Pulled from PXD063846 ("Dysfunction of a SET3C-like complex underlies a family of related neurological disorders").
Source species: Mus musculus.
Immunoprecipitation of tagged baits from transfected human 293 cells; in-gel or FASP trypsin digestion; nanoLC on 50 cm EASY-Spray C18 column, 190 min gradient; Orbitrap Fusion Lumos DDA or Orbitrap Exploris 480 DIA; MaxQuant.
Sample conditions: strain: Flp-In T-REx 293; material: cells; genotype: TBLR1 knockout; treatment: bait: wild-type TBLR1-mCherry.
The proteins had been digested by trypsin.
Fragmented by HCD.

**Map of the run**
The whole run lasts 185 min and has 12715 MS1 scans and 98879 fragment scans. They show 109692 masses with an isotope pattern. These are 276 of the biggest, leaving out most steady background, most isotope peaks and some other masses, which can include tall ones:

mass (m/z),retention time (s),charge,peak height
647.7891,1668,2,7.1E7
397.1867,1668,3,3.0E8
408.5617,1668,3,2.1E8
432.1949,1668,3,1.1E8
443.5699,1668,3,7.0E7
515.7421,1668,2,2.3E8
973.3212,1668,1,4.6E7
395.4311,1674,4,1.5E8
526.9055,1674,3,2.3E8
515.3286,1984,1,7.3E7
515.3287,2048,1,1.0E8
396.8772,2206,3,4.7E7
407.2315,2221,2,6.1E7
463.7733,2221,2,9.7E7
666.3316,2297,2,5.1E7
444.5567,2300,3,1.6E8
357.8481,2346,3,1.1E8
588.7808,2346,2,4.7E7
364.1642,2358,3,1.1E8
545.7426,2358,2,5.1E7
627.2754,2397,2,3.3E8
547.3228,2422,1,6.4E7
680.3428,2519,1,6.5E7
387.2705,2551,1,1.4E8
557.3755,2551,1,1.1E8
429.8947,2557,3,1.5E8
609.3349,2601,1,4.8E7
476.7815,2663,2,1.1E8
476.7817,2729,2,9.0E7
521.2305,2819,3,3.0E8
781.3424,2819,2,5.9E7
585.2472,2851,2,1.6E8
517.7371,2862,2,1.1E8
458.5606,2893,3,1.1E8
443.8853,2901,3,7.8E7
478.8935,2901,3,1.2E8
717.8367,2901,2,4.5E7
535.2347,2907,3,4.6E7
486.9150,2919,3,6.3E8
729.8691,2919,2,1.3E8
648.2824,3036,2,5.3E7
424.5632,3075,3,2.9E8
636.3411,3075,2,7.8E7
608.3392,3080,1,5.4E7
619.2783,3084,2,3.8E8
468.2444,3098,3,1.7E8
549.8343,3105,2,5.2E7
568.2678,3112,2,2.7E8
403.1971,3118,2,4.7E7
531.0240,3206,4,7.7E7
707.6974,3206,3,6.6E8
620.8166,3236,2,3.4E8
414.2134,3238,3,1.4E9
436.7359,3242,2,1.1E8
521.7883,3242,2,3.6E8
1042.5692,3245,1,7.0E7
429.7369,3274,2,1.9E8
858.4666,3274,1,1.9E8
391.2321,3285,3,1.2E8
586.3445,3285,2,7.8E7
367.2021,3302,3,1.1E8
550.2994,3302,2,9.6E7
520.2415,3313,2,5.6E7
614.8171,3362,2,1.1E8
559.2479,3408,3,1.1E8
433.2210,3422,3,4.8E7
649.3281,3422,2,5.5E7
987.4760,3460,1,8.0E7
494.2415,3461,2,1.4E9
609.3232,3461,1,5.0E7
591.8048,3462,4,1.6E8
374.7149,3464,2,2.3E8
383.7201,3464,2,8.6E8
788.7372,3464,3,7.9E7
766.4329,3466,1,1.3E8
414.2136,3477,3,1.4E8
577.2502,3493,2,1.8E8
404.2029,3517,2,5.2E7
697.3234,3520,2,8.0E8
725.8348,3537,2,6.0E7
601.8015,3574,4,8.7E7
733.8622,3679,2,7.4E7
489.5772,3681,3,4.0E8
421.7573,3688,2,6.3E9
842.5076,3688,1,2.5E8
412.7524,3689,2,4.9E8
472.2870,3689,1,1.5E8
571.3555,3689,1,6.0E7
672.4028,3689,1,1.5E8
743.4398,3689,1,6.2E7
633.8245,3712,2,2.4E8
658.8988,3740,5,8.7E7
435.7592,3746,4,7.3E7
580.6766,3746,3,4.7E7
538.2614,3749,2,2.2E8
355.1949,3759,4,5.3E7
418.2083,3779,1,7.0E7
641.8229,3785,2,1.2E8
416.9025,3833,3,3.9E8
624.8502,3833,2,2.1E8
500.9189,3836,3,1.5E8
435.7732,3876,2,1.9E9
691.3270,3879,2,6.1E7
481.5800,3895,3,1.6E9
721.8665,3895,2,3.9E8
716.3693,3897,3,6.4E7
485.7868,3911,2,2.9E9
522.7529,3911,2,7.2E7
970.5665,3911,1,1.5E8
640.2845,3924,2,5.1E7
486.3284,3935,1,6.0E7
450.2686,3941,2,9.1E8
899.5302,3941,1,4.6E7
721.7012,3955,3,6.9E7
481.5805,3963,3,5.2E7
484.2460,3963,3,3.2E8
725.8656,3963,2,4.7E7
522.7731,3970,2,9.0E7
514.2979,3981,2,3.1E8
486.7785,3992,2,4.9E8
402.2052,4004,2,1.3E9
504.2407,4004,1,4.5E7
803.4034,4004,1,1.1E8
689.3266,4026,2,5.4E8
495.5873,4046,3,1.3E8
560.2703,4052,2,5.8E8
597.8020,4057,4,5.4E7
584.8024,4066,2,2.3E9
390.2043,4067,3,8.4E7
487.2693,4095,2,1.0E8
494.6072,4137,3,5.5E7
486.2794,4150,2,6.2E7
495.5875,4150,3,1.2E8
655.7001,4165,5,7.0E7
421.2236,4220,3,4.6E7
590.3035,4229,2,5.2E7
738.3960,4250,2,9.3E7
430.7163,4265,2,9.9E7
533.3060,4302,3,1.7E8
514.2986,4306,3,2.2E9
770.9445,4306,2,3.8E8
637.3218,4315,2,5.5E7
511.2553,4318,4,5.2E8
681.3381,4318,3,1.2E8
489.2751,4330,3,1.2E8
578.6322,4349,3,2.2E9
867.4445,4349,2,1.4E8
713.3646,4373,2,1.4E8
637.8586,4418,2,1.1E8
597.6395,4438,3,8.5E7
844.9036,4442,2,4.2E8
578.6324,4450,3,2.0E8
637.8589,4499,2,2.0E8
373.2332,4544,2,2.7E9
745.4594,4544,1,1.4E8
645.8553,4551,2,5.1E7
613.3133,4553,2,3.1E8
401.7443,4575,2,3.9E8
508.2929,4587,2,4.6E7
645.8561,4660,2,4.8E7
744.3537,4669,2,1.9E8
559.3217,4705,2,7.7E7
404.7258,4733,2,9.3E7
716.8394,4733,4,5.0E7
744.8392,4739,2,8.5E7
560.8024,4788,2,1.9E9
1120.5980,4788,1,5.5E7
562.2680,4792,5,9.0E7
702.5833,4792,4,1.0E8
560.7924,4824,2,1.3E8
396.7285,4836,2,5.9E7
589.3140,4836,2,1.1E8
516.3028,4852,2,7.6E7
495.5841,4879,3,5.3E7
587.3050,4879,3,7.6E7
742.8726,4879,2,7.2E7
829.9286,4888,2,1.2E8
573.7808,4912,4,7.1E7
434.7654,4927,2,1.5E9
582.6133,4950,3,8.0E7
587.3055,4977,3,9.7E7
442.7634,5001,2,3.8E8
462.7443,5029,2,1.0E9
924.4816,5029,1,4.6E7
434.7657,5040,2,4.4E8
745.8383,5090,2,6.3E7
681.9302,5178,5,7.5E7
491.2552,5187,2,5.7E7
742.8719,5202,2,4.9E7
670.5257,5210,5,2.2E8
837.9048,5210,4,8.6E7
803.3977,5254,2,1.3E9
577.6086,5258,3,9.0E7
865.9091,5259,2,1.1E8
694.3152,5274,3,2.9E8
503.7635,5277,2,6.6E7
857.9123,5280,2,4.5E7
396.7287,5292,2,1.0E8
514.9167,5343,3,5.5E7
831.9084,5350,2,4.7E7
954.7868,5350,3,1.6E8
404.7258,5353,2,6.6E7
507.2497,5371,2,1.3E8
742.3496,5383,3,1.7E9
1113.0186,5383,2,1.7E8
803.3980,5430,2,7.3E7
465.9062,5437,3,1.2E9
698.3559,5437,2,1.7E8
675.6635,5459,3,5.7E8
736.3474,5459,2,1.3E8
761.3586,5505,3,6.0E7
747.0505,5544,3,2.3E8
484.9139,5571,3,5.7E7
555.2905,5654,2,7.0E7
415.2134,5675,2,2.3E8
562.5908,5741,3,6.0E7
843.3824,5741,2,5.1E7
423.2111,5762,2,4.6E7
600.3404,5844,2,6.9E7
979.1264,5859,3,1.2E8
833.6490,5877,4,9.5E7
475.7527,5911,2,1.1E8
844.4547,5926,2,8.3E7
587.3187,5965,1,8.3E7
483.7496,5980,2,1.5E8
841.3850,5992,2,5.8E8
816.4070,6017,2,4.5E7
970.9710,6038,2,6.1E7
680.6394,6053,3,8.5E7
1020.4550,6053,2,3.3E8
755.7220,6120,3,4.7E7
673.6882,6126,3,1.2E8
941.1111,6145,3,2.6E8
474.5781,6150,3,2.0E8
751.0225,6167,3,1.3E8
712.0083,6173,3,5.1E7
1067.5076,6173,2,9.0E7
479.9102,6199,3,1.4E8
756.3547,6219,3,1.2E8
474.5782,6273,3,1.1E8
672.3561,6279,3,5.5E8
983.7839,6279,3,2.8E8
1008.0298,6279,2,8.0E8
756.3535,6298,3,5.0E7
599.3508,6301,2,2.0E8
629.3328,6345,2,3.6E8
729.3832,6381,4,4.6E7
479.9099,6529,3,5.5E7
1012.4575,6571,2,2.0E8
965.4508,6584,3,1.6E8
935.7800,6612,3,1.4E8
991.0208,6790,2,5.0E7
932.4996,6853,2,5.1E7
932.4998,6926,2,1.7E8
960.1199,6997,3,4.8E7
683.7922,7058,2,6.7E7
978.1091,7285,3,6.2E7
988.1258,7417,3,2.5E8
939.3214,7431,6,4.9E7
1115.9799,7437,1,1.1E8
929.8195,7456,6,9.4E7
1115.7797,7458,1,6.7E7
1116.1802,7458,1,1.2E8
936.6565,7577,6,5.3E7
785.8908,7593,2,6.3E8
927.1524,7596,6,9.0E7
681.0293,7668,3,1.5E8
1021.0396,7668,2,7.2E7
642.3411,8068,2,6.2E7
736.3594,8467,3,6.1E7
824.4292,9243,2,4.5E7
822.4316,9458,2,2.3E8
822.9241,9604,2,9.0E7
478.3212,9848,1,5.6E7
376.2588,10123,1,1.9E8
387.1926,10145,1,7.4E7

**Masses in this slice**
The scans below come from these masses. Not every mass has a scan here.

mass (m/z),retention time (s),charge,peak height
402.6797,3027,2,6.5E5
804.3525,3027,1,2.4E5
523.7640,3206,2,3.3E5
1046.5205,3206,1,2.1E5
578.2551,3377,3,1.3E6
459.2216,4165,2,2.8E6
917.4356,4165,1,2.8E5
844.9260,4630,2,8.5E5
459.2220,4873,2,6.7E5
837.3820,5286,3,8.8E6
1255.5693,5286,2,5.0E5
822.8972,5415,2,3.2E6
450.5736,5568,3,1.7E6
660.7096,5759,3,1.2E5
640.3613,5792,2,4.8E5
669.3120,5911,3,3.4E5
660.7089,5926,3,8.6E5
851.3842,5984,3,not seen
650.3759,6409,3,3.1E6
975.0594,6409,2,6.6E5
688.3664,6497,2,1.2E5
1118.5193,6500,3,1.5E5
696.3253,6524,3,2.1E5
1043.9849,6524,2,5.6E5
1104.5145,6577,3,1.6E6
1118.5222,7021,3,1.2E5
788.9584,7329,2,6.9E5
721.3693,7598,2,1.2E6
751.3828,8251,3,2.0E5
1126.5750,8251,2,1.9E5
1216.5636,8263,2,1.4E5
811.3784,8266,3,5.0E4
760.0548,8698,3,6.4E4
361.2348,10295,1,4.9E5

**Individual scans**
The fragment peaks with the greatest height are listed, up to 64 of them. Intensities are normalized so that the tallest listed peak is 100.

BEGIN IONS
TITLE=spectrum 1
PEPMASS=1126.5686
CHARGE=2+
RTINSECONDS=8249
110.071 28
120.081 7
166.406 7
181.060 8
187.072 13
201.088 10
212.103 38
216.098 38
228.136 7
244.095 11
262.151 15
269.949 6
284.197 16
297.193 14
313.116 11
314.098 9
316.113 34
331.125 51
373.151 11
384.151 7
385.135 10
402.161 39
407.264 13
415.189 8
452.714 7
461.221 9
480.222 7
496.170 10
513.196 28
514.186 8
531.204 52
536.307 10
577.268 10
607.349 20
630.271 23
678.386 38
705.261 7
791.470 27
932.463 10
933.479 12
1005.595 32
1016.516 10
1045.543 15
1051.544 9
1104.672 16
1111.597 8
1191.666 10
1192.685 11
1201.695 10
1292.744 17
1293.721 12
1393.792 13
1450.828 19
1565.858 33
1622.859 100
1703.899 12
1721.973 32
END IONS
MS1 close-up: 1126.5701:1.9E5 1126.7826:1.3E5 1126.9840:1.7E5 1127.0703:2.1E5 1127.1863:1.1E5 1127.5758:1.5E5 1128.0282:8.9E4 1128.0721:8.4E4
Ranked matches:
#1 SQDAEVGDGTTSVTLLAAEFLK [secure]
Peaks accounted for: {"y3": 407.26, "y4": 536.31, "y5": 607.35, "y6": 678.39, "y7": 791.47, "y9": 1005.60, "y10": 1104.67, "y12": 1292.74, "y13": 1393.79, "y14": 1450.83, "y15": 1565.86, "y16": 1622.86, "b2": 216.10, "b3": 331.13, "b4": 402.16, "b5": 531.20, "b6": 630.27, "y17-H2O": 1703.90, "b3-H2O": 313.12, "b3-NH3": 314.10, "b4-H2O": 384.15, "b4-NH3": 385.14, "b5-H2O": 513.20, "b5-NH3": 514.19, "int DA": 187.07, "int AE": 201.09, "int QD": 244.10, "int DAE": 316.11, "imm(F)": 120.08}

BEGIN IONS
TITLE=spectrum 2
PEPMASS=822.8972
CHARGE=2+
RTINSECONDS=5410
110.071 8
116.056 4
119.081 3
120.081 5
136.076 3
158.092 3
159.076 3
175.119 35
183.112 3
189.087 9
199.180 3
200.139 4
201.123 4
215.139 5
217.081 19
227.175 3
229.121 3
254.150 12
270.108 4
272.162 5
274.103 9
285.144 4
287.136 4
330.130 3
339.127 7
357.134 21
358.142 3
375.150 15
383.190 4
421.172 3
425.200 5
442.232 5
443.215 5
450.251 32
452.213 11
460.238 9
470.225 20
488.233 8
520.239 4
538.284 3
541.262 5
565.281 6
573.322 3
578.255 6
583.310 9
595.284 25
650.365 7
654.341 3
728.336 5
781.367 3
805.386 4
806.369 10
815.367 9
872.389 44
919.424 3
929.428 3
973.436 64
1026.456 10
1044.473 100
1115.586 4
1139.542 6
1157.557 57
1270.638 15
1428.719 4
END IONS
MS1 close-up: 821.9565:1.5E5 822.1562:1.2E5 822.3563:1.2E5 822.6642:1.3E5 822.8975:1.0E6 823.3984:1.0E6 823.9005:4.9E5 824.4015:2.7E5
Ranked matches:
#1 SEGTLLATGSYDGFAR [secure]
Peaks accounted for: {"y1": 175.12, "y6": 728.34, "y7": 815.37, "y8": 872.39, "y9": 973.44, "y10": 1044.47, "y11": 1157.56, "y12": 1270.64, "y14": 1428.72, "b2": 217.08, "b3": 274.10, "b4": 375.15, "b5": 488.23, "y1-NH3": 158.09, "y10-H2O": 1026.46, "y11-H2O": 1139.54, "b5-H2O": 470.23, "b6-H2O": 583.31, "b7-H2O": 654.34, "a2": 189.09, "a5": 460.24, "int GT": 159.08, "int LL-CO": 199.18, "int TL": 215.14, "int LL": 227.18, "int GTL-H2O": 254.15, "int GTL": 272.16, "imm(F)": 120.08, "imm(Y)": 136.08}

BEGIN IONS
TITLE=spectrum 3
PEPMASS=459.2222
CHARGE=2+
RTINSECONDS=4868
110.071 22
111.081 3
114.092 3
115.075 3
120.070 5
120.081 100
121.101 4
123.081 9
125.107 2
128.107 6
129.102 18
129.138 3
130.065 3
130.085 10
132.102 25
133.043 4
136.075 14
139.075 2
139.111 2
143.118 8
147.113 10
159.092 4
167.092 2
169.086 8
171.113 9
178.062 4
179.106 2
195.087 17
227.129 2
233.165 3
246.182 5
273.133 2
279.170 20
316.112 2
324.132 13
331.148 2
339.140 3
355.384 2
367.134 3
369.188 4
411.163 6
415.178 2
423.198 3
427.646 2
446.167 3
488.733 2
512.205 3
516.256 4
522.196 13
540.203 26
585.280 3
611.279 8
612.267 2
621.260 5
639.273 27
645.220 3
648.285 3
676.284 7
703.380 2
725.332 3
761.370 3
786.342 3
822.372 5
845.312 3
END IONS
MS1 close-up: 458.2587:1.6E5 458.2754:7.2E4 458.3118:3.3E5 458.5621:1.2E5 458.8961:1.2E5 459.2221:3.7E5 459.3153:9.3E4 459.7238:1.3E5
Ranked matches:
#1 GHESEVFI [secure]
Peaks accounted for: {"y1": 132.10, "y2": 279.17, "b2": 195.09, "b3": 324.13, "b4": 411.16, "b5": 540.20, "b6": 639.27, "b7": 786.34, "y1-H2O": 114.09, "b5-H2O": 522.20, "b6-H2O": 621.26, "a2": 167.09, "a6": 611.28, "imm(H)": 110.07, "imm(F)": 120.08}

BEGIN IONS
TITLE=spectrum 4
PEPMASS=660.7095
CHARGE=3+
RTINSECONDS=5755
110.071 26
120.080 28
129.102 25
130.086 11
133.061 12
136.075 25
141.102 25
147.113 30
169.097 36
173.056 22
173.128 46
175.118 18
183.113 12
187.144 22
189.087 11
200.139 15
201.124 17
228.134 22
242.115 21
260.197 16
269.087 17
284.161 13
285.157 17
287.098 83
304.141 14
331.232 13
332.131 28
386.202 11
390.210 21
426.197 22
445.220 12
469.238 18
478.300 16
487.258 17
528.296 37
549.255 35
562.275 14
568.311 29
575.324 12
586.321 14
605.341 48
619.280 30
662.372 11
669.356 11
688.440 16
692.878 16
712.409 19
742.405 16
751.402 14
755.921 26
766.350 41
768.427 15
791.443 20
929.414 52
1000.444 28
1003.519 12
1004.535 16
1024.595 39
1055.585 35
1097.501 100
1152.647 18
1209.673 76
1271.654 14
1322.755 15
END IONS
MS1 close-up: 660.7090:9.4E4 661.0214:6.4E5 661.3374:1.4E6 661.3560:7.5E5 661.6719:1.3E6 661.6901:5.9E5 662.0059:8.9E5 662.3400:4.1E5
Ranked matches:
#1 LGVQVVITDPEK[+57.0215]LDQIR [outside chance]
#2 LGVQVVITDPEKLD[+57.0215]QIR [outside chance]
#3 LGVQVVITDPE[+57.0215]KLDQIR [outside chance]
Peaks accounted for (top candidate): {"y1": 175.12, "y8": 1055.59, "y8++": 528.30, "y10": 1271.65, "y11++": 692.88, "y12++": 742.41}

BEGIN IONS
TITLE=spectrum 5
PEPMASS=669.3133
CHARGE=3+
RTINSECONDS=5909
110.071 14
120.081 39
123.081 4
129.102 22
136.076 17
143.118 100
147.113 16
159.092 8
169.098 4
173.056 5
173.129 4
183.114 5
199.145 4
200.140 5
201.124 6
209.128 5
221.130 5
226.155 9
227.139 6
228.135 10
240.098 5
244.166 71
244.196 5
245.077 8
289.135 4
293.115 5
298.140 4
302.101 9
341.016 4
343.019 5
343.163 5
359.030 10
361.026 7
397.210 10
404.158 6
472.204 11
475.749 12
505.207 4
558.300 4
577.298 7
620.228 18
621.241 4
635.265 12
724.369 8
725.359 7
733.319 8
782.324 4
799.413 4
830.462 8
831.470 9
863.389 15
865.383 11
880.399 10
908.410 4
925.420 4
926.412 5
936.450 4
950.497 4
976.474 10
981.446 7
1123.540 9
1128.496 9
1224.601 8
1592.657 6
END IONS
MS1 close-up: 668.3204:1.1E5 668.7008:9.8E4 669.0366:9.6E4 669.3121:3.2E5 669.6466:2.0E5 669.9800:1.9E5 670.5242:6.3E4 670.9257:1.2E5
Ranked matches:
#1 [+57.0215]-IGDEYFTFITDC[+57.0215]KDPK [favoured]
Peaks accounted for: {"y1": 147.11, "y2": 244.17, "y7": 863.39, "y8": 976.47, "y9": 1123.54, "y10": 1224.60, "b2": 228.14, "b3": 343.16, "b4": 472.20, "b5": 635.27, "b6": 782.32, "y1-H2O": 129.10, "y2-H2O": 226.16, "y2-NH3": 227.14, "b7-H2O": 865.38, "a1": 143.12, "a2": 200.14, "int GD": 173.06, "int DE": 245.08, "int C[+57.0215]K": 289.14, "int EY": 293.12, "int GDE": 302.10, "int DC[+57.0215]K": 404.16, "int TDC[+57.0215]K": 505.21, "imm(F)": 120.08, "imm(Y)": 136.08}

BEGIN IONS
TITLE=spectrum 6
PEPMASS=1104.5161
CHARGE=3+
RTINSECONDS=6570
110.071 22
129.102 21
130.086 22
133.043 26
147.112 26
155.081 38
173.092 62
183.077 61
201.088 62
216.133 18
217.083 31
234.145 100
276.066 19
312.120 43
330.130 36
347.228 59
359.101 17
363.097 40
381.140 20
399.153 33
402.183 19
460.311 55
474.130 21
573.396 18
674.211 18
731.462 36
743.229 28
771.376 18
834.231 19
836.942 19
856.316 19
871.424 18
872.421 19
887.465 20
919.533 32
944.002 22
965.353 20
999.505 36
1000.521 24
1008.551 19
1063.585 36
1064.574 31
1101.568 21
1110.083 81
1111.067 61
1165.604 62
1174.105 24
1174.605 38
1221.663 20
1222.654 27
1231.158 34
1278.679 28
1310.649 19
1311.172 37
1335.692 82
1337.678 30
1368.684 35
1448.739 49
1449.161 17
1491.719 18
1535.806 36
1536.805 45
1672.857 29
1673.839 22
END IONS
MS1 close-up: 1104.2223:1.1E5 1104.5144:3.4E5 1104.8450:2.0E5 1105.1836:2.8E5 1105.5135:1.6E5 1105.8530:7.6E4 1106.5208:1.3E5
Ranked matches:
#1 EAESC[+57.0215]DC[+57.0215]LQGFQLTHSLGGGTGSGMGTLLISK [favoured]
#2 EAESC[+57.0215]DC[+57.0215]LQGFQLTHSLGGGTGSGMGTLLLSK [outside chance]
Peaks accounted for (top candidate): {"y1": 147.11, "y2": 234.15, "y3": 347.23, "y4": 460.31, "y5": 573.40, "y7": 731.46, "y9": 919.53, "y11": 1063.59, "y13": 1221.66, "y14": 1278.68, "y15": 1335.69, "y17": 1535.81, "y18": 1672.86, "y18++": 836.94, "y19++": 887.47, "y20++": 944.00, "y23++": 1110.08, "y24++": 1174.11, "y26++": 1310.65, "y29++": 1491.72, "b2": 201.09, "b3": 330.13, "b8": 965.35, "y1-H2O": 129.10, "y1-NH3": 130.09, "y2-H2O": 216.13, "y21-NH3++": 999.51, "y23-NH3++": 1101.57, "y24-NH3++": 1165.60, "b2-H2O": 183.08, "b3-H2O": 312.12, "b4-H2O": 399.15, "b6-H2O": 674.21, "b7-H2O": 834.23, "a2": 173.09, "int ES": 217.08, "int C[+57.0215]D": 276.07, "int SC[+57.0215]D": 363.10, "int C[+57.0215]LQ": 402.18, "imm(H)": 110.07, "imm(C(cam))": 133.04, "y24++ isotope": 1174.61, "y17 isotope": 1536.81}

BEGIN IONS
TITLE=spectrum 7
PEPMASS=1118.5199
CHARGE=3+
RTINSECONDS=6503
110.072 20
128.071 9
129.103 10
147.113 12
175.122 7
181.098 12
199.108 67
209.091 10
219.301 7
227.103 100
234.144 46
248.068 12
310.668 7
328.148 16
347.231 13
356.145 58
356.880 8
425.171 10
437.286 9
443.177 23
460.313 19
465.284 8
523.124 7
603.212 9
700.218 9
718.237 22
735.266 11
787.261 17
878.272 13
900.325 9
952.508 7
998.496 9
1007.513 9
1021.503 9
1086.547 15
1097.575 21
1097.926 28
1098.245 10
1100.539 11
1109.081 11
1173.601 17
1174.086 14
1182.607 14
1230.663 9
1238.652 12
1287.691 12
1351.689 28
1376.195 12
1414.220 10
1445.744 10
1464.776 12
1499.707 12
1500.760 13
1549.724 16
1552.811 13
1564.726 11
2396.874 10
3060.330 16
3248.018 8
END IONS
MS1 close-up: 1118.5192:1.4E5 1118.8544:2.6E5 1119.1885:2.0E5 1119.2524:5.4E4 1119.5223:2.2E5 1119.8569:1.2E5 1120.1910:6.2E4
Ranked matches:
#1 [+26.0157]-EAESC[+57.0215]DC[+57.0215]LQGFQLTHSLGGGTGSGM[+15.9949]GTLLISK [outside chance]
Peaks accounted for: {"y1": 147.11, "y2": 234.14, "y3": 347.23, "y4": 460.31, "y15": 1351.69, "y16": 1464.78, "y25++": 1238.65, "y27++": 1376.20, "y29++": 1499.71, "b2": 227.10, "b3": 356.15, "b4": 443.18, "b5": 603.21, "b6": 718.24, "b7": 878.27, "y1-H2O": 129.10, "y15-CH4SO": 1287.69, "y21-NH3++": 1007.51, "y23-H2O++": 1109.08, "y24-NH3++": 1173.60, "b2-H2O": 209.09, "b4-H2O": 425.17, "b6-H2O": 700.22, "a1": 128.07, "a2": 199.11, "a3": 328.15, "int SC[+57.0215]": 248.07, "imm(H)": 110.07}

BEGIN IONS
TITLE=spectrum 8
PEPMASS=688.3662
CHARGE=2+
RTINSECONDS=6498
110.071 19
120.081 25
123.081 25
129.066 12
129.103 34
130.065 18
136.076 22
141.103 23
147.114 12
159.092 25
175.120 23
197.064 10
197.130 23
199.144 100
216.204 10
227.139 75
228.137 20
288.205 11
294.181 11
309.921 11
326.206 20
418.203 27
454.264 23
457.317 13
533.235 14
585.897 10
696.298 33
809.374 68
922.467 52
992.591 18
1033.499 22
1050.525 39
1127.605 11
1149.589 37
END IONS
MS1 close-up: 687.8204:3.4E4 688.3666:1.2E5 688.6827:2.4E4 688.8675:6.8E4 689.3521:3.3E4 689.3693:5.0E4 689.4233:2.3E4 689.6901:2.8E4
Ranked matches:
#1 [+26.0157]-SIVQIIYDENR [uncertain]
#2 [+26.0157]-SLVQIIYDENR [uncertain]
Peaks accounted for (top candidate): {"y1": 175.12, "y3": 418.20, "y4": 533.24, "y5": 696.30, "y6": 809.37, "y7": 922.47, "y8": 1050.53, "y9": 1149.59, "b2": 227.14, "b3": 326.21, "b4": 454.26, "y8-NH3": 1033.50, "a2": 199.14, "int VQ": 228.14, "imm(Y)": 136.08}

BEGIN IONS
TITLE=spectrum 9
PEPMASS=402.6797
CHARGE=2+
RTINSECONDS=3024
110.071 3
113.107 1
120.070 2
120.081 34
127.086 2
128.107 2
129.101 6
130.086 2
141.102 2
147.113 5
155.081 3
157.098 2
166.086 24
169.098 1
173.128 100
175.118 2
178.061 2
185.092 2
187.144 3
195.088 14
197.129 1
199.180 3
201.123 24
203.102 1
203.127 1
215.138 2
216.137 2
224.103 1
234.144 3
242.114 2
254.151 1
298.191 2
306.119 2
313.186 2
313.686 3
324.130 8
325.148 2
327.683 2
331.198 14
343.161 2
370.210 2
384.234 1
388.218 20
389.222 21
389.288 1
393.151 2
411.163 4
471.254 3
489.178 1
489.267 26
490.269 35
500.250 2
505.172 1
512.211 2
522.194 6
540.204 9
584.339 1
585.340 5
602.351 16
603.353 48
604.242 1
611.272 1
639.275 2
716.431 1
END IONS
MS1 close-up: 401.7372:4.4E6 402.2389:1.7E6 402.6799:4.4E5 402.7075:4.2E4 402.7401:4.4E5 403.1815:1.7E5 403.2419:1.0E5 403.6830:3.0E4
Against scan 3, this peptide measures about 113.08 Da lighter. Recurring here: that scan's b2, b3, b4, b5 and b6. Shifted by that mass: that scan's y2 to 166.09 (y1 here).
Ranked matches:
#1 GHESEVF [probable]
Peaks accounted for: {"y1": 166.09, "b2": 195.09, "b3": 324.13, "b4": 411.16, "b5": 540.20, "b6": 639.28, "b3-H2O": 306.12, "b4-H2O": 393.15, "b5-H2O": 522.19, "a5": 512.21, "imm(H)": 110.07, "imm(F)": 120.08}

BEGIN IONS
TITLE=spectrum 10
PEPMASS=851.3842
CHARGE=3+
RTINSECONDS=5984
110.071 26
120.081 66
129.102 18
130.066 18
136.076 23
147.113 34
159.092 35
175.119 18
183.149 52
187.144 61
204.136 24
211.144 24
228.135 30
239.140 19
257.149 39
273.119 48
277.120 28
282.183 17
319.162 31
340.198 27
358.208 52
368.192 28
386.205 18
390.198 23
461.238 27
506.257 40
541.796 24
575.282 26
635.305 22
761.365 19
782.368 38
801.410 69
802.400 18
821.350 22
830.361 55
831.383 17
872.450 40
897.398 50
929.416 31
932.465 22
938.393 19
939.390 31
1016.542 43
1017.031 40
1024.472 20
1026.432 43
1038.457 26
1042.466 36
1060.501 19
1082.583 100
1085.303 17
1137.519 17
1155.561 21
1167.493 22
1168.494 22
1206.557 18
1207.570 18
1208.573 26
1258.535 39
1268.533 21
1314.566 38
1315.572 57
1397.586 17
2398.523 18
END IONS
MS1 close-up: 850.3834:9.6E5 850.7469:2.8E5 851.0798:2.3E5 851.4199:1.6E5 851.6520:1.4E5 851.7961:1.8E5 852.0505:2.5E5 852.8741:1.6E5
Ranked matches:
#1 [+42.0106]-EIETYHNLLEGGQEDFESSGAGK [uncertain]
Peaks accounted for: {"y1": 147.11, "y2": 204.14, "y6": 506.26, "y7": 635.31, "y8": 782.37, "y9": 897.40, "y10": 1026.43, "y13": 1268.53, "y14": 1397.59, "b7": 929.42, "b8": 1042.47, "b9": 1155.56, "y1-H2O": 129.10, "b8-H2O": 1024.47, "a2": 257.15, "int SGAG": 273.12, "imm(H)": 110.07, "imm(F)": 120.08, "imm(Y)": 136.08}

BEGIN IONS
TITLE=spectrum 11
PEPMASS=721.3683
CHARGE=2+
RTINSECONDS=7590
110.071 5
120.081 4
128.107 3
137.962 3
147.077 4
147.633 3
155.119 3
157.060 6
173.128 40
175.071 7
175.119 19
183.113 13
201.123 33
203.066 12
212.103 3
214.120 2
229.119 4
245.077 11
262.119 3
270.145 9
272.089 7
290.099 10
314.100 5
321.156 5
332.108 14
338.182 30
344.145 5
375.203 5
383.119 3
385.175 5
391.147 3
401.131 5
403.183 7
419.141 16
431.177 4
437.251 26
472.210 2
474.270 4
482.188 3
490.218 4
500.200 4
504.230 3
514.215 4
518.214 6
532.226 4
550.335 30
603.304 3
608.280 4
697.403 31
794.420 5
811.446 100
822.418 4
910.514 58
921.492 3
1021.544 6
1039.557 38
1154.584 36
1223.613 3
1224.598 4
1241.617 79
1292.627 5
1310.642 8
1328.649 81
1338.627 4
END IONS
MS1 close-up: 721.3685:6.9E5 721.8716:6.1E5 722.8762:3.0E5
Ranked matches:
#1 ISSDEVNFLVYR [secure]
Peaks accounted for: {"y1": 175.12, "y2": 338.18, "y3": 437.25, "y4": 550.34, "y5": 697.40, "y6": 811.45, "y7": 910.51, "y8": 1039.56, "y9": 1154.58, "y10": 1241.62, "y11": 1328.65, "b2": 201.12, "b4": 403.18, "b5": 532.23, "y2-NH3": 321.16, "y6-NH3": 794.42, "y8-H2O": 1021.54, "y10-H2O": 1223.61, "y10-NH3": 1224.60, "y11-H2O": 1310.64, "b2-H2O": 183.11, "b3-H2O": 270.15, "b4-H2O": 385.18, "b5-H2O": 514.22, "a2": 173.13, "a5": 504.23, "int SS-CO": 147.08, "int SS-H2O": 157.06, "int SS": 175.07, "int SD": 203.07, "int VN": 214.12, "int EV": 229.12, "int DE": 245.08, "int NF": 262.12, "int SSD-H2O": 272.09, "int SSD": 290.10, "int SDE-H2O": 314.10, "int SDE": 332.11, "int DEV": 344.15, "int NFL": 375.20, "int SSDE": 419.14, "int SDEV": 431.18, "int VNFL": 474.27, "imm(F)": 120.08}

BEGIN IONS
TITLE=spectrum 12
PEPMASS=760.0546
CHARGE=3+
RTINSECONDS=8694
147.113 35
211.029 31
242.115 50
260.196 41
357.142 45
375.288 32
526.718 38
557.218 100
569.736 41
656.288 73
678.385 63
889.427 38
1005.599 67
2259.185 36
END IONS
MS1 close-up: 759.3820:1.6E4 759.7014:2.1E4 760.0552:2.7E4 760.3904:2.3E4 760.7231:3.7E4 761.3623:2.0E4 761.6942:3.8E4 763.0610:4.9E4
Ranked matches:
#1 [+26.0157]-SQDAEVGDGTTSVTLLAAEFLK [uncertain]
Peaks accounted for: {"y1": 147.11, "y2": 260.20, "y6": 678.39, "y9": 1005.60, "b2": 242.12, "b3": 357.14, "b5": 557.22, "b6": 656.29}

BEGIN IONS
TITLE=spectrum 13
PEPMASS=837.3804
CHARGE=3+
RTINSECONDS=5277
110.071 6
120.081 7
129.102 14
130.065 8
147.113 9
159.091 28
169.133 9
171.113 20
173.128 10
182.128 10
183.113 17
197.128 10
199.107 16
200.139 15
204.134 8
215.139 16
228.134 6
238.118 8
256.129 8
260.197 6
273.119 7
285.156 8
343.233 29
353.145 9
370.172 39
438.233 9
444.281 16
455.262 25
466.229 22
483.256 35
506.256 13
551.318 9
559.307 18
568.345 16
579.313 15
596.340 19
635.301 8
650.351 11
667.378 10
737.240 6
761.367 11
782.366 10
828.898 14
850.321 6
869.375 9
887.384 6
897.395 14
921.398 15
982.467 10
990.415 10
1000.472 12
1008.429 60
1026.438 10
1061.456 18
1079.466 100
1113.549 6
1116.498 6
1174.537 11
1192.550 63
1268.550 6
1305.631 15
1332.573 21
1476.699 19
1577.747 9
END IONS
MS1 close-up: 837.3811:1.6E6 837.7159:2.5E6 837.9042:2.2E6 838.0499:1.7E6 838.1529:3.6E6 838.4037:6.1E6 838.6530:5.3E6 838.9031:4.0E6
Ranked matches:
#1 EIETYHNLLEGGQEDFESSGAGK [secure]
Peaks accounted for: {"y1": 147.11, "y2": 204.13, "y6": 506.26, "y7": 635.30, "y8": 782.37, "y9": 897.40, "y10": 1026.44, "y13": 1268.55, "b7": 887.38, "b8": 1000.47, "b9": 1113.55, "y1-H2O": 129.10, "y10-H2O": 1008.43, "y20-NH3++": 1061.46, "b7-H2O": 869.38, "b8-H2O": 982.47, "a2": 215.14, "int SGAG": 273.12, "imm(H)": 110.07, "imm(F)": 120.08}

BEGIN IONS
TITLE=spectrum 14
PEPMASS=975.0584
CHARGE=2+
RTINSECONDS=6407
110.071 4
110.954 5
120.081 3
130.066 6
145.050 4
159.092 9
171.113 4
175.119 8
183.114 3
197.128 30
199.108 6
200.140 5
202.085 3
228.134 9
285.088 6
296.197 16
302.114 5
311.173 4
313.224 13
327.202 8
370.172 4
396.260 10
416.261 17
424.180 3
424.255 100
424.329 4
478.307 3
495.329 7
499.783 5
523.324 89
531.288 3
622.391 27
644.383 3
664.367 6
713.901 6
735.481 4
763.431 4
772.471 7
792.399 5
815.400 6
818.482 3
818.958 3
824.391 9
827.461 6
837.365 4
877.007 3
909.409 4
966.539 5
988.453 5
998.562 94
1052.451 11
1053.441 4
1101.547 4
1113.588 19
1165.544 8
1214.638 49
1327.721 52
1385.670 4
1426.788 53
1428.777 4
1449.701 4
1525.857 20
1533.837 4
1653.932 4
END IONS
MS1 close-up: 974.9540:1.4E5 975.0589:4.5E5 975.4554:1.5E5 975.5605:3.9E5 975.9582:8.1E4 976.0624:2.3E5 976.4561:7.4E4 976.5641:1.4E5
Ranked matches:
#1 [+26.0157]-LGVQVVITDPEKLDQIR [probable]
Peaks accounted for: {"y1": 175.12, "y3": 416.26, "y4": 531.29, "y6": 772.47, "y8": 998.56, "y8++": 499.78, "y9": 1113.59, "y10": 1214.64, "y11": 1327.72, "y11++": 664.37, "y12": 1426.79, "y12++": 713.90, "y13": 1525.86, "y13++": 763.43, "y14": 1653.93, "y14++": 827.46, "b2": 197.13, "b3": 296.20, "b4": 424.26, "b5": 523.32, "b6": 622.39, "b7": 735.48, "b14": 1533.84, "a4": 396.26, "a5": 495.33, "precursor-NH3++": 966.54, "int VQ-CO": 200.14, "int VQ": 228.13, "int VQV": 327.20}

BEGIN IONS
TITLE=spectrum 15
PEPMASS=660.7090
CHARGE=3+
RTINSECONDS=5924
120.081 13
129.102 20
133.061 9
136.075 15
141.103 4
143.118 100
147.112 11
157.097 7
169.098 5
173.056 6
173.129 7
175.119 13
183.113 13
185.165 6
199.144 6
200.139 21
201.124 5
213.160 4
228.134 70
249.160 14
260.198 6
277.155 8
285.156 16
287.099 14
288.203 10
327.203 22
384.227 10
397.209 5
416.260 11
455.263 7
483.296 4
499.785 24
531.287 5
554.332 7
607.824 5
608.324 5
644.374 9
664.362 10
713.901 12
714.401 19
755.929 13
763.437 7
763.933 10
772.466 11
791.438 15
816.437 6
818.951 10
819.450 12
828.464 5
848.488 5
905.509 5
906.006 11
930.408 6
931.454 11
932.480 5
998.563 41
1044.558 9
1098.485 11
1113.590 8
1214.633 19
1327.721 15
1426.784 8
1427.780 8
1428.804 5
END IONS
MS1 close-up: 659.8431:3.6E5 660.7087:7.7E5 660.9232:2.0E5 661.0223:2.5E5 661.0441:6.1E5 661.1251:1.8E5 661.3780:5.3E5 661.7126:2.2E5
Against scan 14, the neutral mass is about 31.00 Da heavier. Recurring here: scan 14's y8++, y9, y10, y11, y11++, y12, y12++ and y13++. Shifted by that mass: that scan's b2 to 228.13, b3 to 327.20, b4 to 455.26, b5 to 554.33.
Ranked matches:
#1 [+57.0215]-LGVQVVITDPEKLDQIR [probable]
Peaks accounted for: {"y1": 175.12, "y2": 288.20, "y3": 416.26, "y4": 531.29, "y5": 644.37, "y6": 772.47, "y8": 998.56, "y8++": 499.79, "y9": 1113.59, "y10": 1214.63, "y10++": 607.82, "y11": 1327.72, "y11++": 664.36, "y12": 1426.78, "y12++": 713.90, "y13++": 763.44, "y16++": 905.51, "b2": 228.13, "b3": 327.20, "b4": 455.26, "b5": 554.33, "y14-NH3++": 818.95, "a1": 143.12, "a2": 200.14, "int GV-CO": 129.10, "int GV": 157.10, "int VI-CO": 185.17, "int VV": 199.14, "int VI": 213.16, "int GVQ": 285.16, "int GVQV": 384.23, "y10++ isotope": 608.32, "y12++ isotope": 714.40, "y13++ isotope": 763.93, "y14-NH3++ isotope": 819.45, "y16++ isotope": 906.01, "y12 isotope": 1427.78}

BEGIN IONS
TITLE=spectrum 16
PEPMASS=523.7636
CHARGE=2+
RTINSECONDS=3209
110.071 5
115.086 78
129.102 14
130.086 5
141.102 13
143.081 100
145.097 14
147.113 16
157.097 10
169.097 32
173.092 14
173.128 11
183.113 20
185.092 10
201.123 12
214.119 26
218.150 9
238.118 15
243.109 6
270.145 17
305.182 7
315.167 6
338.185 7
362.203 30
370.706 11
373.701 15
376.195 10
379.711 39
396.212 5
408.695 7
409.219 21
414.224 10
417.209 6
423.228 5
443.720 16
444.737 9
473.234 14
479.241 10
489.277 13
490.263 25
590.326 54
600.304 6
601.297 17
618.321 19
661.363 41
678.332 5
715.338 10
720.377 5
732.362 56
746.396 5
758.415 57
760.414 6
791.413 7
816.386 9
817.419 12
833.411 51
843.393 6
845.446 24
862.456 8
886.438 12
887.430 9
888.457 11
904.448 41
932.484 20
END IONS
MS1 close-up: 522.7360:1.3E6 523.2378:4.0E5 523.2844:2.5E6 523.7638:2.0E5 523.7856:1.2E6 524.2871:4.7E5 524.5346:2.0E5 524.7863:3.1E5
Ranked matches:
#1 AAATNQQGSAK [secure]
Peaks accounted for: {"y1": 147.11, "y2": 218.15, "y3": 305.18, "y4": 362.20, "y5": 490.26, "y6": 618.32, "y7": 732.36, "y8": 833.41, "y8++": 417.21, "y9": 904.45, "b2": 143.08, "b3": 214.12, "b4": 315.17, "y1-H2O": 129.10, "y1-NH3": 130.09, "y2-NH3": 201.12, "y5-NH3": 473.23, "y6-H2O": 600.30, "y6-NH3": 601.30, "y7-NH3": 715.34, "y8-NH3": 816.39, "y8-NH3++": 408.70, "y9-H2O": 886.44, "y9-H2O++": 443.72, "y10-H2O++": 479.24, "a2": 115.09, "int AT-CO": 145.10, "int AT": 173.09, "int NQ": 243.11}

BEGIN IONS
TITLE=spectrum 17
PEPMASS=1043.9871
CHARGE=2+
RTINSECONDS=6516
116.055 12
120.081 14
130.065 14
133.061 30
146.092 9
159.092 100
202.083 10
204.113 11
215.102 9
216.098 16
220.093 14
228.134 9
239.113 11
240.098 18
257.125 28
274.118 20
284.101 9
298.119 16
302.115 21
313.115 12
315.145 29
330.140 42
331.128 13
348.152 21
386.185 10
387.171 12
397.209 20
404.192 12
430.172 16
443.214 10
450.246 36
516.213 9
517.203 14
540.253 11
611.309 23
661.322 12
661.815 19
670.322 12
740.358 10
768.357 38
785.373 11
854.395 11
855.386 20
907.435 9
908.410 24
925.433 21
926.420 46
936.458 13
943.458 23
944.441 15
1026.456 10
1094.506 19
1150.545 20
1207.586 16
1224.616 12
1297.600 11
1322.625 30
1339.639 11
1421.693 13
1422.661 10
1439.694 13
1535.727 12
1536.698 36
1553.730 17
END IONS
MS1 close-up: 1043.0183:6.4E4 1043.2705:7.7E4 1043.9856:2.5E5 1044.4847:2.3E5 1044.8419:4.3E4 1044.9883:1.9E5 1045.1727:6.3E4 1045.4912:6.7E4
Ranked matches:
#1 QQFPFHSAPALDVDWQSN [secure]
Peaks accounted for: {"y1": 133.06, "y2": 220.09, "y3": 348.15, "b2": 257.13, "b3": 404.19, "b6": 785.37, "b11": 1224.62, "b12": 1339.64, "b12++": 670.32, "b14": 1553.73, "y2-H2O": 202.08, "y3-H2O": 330.14, "y3-NH3": 331.13, "y4-H2O": 516.21, "y4-NH3": 517.20, "b2-H2O": 239.11, "b2-NH3": 240.10, "b3-H2O": 386.19, "b3-NH3": 387.17, "b6-NH3": 768.36, "b7-H2O": 854.40, "b7-NH3": 855.39, "b8-H2O": 925.43, "b8-NH3": 926.42, "b10-NH3": 1094.51, "b11-NH3": 1207.59, "b12-NH3": 1322.63, "b12-H2O++": 661.32, "b12-NH3++": 661.82, "b13-NH3": 1421.69, "b14-H2O": 1535.73, "b14-NH3": 1536.70, "int DV": 215.10, "int QS": 216.10, "int DW-CO": 274.12, "int DW": 302.12, "int WQ": 315.15, "int PALD": 397.21, "int DWQ": 430.17, "int LDVD": 443.21, "int PFHSA": 540.25, "imm(F)": 120.08, "imm(W)": 159.09}

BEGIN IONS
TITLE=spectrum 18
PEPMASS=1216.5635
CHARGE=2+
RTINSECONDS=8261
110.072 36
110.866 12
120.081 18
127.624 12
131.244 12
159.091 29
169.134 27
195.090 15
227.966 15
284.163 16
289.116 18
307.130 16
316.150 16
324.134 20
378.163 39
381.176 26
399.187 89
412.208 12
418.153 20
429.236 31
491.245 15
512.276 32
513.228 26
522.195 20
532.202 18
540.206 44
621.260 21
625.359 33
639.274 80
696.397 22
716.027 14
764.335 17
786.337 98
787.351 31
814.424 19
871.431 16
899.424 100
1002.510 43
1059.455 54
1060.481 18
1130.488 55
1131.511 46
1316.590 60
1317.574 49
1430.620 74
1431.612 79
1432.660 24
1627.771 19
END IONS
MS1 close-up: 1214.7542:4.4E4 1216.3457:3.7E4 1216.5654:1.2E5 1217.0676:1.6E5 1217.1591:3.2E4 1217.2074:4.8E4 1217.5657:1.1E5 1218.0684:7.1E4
Against scan 3, the neutral mass is about 1514.68 Da heavier. Shared peaks include that scan's b2, b3, b5, b6 and b7.
Ranked matches:
#1 GHESEVFIC[+57.0215]AWNPVSDLLASGSG [secure]
Peaks accounted for: {"y4": 307.13, "y5": 378.16, "y6": 491.25, "y11": 1002.51, "b2": 195.09, "b3": 324.13, "b5": 540.21, "b6": 639.27, "b7": 786.34, "b8": 899.42, "b9": 1059.46, "b10": 1130.49, "b11": 1316.59, "b12": 1430.62, "b13++": 764.34, "y4-H2O": 289.12, "b5-H2O": 522.20, "b6-H2O": 621.26, "a8": 871.43, "int PVS": 284.16, "int SEV": 316.15, "int PVSD": 399.19, "int C[+57.0215]AW": 418.15, "int SDLL": 429.24, "int PVSDL": 512.28, "int C[+57.0215]AWN": 532.20, "int PVSDLL": 625.36, "imm(H)": 110.07, "imm(F)": 120.08, "imm(W)": 159.09, "b12 isotope": 1431.61}

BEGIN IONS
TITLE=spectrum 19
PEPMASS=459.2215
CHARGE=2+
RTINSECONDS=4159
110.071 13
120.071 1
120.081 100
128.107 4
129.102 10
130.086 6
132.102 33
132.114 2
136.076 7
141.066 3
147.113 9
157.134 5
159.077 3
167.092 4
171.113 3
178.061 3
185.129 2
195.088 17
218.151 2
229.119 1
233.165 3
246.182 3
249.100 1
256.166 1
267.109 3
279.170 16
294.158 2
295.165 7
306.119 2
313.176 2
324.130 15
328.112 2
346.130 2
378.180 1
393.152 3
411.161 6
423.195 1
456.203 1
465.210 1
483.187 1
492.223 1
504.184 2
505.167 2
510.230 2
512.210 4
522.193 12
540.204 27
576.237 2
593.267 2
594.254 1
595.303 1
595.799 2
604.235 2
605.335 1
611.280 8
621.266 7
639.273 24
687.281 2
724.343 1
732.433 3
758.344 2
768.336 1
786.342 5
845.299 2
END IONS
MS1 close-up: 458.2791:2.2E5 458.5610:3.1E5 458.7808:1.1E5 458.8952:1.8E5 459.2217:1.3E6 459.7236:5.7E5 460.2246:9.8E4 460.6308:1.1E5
The same precursor as scan 3, but 12 min earlier. Shared peaks include that scan's b2, b3, b4, b5, b6, b7, y1 and y2.
Ranked matches:
#1 GHESEVFI [secure]
Peaks accounted for: {"y1": 132.10, "y2": 279.17, "b2": 195.09, "b3": 324.13, "b4": 411.16, "b5": 540.20, "b6": 639.27, "b7": 786.34, "b3-H2O": 306.12, "b4-H2O": 393.15, "b5-H2O": 522.19, "b6-H2O": 621.27, "b7-H2O": 768.34, "a2": 167.09, "a5": 512.21, "a6": 611.28, "a7": 758.34, "int EV": 229.12, "int HE-H2O": 249.10, "int HE": 267.11, "int HESE": 483.19, "imm(H)": 110.07, "imm(F)": 120.08}

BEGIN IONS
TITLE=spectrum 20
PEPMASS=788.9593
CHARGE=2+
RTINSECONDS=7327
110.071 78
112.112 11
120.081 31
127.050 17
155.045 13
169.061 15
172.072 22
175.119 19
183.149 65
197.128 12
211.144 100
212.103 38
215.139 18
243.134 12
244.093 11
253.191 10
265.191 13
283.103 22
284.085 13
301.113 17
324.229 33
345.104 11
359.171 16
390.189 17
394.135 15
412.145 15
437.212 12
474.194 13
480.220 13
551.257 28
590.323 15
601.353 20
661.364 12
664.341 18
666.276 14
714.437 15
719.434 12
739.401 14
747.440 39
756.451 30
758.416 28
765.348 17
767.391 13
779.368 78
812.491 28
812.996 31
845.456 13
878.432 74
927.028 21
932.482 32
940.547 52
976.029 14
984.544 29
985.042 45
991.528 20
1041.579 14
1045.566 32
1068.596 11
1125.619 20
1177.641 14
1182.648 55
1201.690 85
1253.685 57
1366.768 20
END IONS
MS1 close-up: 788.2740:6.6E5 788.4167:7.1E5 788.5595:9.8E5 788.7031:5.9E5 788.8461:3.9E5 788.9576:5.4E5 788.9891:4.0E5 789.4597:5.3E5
Ranked matches:
#1 [+26.0157]-ALIAGGGAPEIELALR [probable]
Peaks accounted for: {"y1": 175.12, "y8": 940.55, "y10": 1068.60, "y11": 1125.62, "y12": 1182.65, "y13": 1253.69, "y14": 1366.77, "b2": 211.14, "b3": 324.23, "b10-H2O": 845.46, "a2": 183.15, "int GGG": 172.07}

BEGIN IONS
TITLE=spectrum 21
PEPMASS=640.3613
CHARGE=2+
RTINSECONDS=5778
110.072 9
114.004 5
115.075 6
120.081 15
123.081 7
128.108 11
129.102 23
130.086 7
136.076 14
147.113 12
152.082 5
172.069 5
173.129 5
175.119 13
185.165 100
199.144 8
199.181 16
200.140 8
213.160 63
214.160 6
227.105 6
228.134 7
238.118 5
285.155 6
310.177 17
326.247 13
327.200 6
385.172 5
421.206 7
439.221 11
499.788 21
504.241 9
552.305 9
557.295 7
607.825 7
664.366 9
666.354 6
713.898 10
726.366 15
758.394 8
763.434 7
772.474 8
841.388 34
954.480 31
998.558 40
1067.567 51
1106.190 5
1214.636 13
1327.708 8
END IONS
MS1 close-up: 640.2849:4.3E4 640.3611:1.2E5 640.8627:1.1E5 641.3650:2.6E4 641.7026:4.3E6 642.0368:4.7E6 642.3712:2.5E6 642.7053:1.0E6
Ranked matches:
#1 IVLLDSSLEYK [secure]
Peaks accounted for: {"y1": 147.11, "y2": 310.18, "y3": 439.22, "y4": 552.31, "y6": 726.37, "y7": 841.39, "y7++": 421.21, "y8": 954.48, "y9": 1067.57, "b2": 213.16, "b3": 326.25, "y1-H2O": 129.10, "y1-NH3": 130.09, "a2": 185.17, "imm(Y)": 136.08, "b2 isotope": 214.16}

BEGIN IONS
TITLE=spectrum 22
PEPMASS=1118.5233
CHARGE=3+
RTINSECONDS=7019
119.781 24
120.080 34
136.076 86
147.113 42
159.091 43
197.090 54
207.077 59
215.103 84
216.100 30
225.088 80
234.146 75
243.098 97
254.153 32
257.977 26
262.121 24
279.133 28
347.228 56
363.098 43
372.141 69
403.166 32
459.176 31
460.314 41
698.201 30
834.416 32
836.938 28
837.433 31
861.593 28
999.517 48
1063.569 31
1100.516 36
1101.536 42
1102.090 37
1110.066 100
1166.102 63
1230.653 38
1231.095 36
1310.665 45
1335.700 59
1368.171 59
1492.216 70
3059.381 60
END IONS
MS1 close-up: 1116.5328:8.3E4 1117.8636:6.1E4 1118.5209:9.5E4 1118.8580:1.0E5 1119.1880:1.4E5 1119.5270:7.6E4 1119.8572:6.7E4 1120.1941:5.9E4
Ranked matches:
#1 [+42.0106]-EAESC[+57.0215]DC[+57.0215]LQGFQLTHSLGGGTGSGMGTLLISK [outside chance]
Peaks accounted for: {"y1": 147.11, "y2": 234.15, "y3": 347.23, "y4": 460.31, "y15": 1335.70, "y18++": 836.94, "y23++": 1110.07, "y25++": 1230.65, "y26++": 1310.67, "y27++": 1368.17, "b2": 243.10, "b3": 372.14, "b4": 459.18, "y21-NH3++": 999.52, "b2-H2O": 225.09, "a2": 215.10, "int GGT": 216.10, "int SC[+57.0215]D": 363.10, "imm(F)": 120.08, "y18++ isotope": 837.43}

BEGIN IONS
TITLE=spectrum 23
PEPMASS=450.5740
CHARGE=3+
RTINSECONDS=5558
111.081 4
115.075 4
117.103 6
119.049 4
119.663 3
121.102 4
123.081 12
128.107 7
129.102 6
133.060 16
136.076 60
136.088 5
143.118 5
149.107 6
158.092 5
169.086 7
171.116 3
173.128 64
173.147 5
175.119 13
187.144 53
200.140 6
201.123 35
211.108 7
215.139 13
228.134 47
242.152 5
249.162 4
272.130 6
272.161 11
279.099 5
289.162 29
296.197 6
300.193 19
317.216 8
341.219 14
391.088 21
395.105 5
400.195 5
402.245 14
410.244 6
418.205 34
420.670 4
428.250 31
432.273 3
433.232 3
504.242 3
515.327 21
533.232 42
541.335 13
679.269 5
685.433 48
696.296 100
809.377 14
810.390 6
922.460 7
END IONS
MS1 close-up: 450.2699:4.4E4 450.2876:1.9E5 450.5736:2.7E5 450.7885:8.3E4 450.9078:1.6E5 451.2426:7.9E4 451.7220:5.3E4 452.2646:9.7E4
Ranked matches:
#1 SIVQIIYDENR [uncertain]
#2 SLVQIIYDENR [uncertain]
Peaks accounted for (top candidate): {"y1": 175.12, "y2": 289.16, "y3": 418.21, "y4": 533.23, "y5": 696.30, "y6": 809.38, "y7": 922.46, "b2": 201.12, "b3": 300.19, "b4": 428.25, "b5": 541.34, "y1-NH3": 158.09, "y3-H2O": 400.20, "y5-NH3": 679.27, "b4-H2O": 410.24, "a2": 173.13, "int VQ-CO": 200.14, "int VQ": 228.13, "int QI": 242.15, "int YD": 279.10, "int IVQ": 341.22, "imm(Y)": 136.08}

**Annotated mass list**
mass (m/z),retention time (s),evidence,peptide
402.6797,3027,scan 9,GHESEVF
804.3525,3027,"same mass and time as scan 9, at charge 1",GHESEVF
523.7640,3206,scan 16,AAATNQQGSAK
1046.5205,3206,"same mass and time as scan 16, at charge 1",AAATNQQGSAK
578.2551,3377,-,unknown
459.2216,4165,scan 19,GHESEVFI
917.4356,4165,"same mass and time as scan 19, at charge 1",GHESEVFI
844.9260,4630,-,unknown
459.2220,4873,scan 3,GHESEVFI
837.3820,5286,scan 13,EIETYHNLLEGGQEDFESSGAGK
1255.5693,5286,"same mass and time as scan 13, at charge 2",EIETYHNLLEGGQEDFESSGAGK
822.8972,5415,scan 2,SEGTLLATGSYDGFAR
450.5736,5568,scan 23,SIVQIIYDENR (I or L uncertain)
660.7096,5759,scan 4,LGVQVVITDPEK[+57.0215]LDQIR (only a guess)
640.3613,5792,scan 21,IVLLDSSLEYK
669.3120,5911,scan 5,[+57.0215]-IGDEYFTFITDC[+57.0215]KDPK (uncertain)
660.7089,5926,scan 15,[+57.0215]-LGVQVVITDPEKLDQIR
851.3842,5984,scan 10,[+42.0106]-EIETYHNLLEGGQEDFESSGAGK (uncertain)
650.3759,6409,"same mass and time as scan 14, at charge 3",[+26.0157]-LGVQVVITDPEKLDQIR
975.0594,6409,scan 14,[+26.0157]-LGVQVVITDPEKLDQIR
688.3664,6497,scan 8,[+26.0157]-SIVQIIYDENR (I or L uncertain)
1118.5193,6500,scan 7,[+26.0157]-EAESC[+57.0215]DC[+57.0215]LQGFQLTHSLGGGTGSGM[+15.9949]GTLLISK (only a guess)
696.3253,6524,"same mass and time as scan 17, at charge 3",QQFPFHSAPALDVDWQSN
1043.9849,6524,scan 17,QQFPFHSAPALDVDWQSN
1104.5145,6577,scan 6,EAESC[+57.0215]DC[+57.0215]LQGFQLTHSLGGGTGSGMGTLLISK (I or L uncertain)
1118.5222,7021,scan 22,[+42.0106]-EAESC[+57.0215]DC[+57.0215]LQGFQLTHSLGGGTGSGMGTLLISK (only a guess)
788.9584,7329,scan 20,[+26.0157]-ALIAGGGAPEIELALR
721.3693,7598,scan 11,ISSDEVNFLVYR
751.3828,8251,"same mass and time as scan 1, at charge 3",SQDAEVGDGTTSVTLLAAEFLK
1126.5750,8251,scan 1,SQDAEVGDGTTSVTLLAAEFLK
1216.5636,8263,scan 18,GHESEVFIC[+57.0215]AWNPVSDLLASGSG
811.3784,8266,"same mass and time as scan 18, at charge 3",GHESEVFIC[+57.0215]AWNPVSDLLASGSG
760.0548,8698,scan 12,[+26.0157]-SQDAEVGDGTTSVTLLAAEFLK (only a guess)
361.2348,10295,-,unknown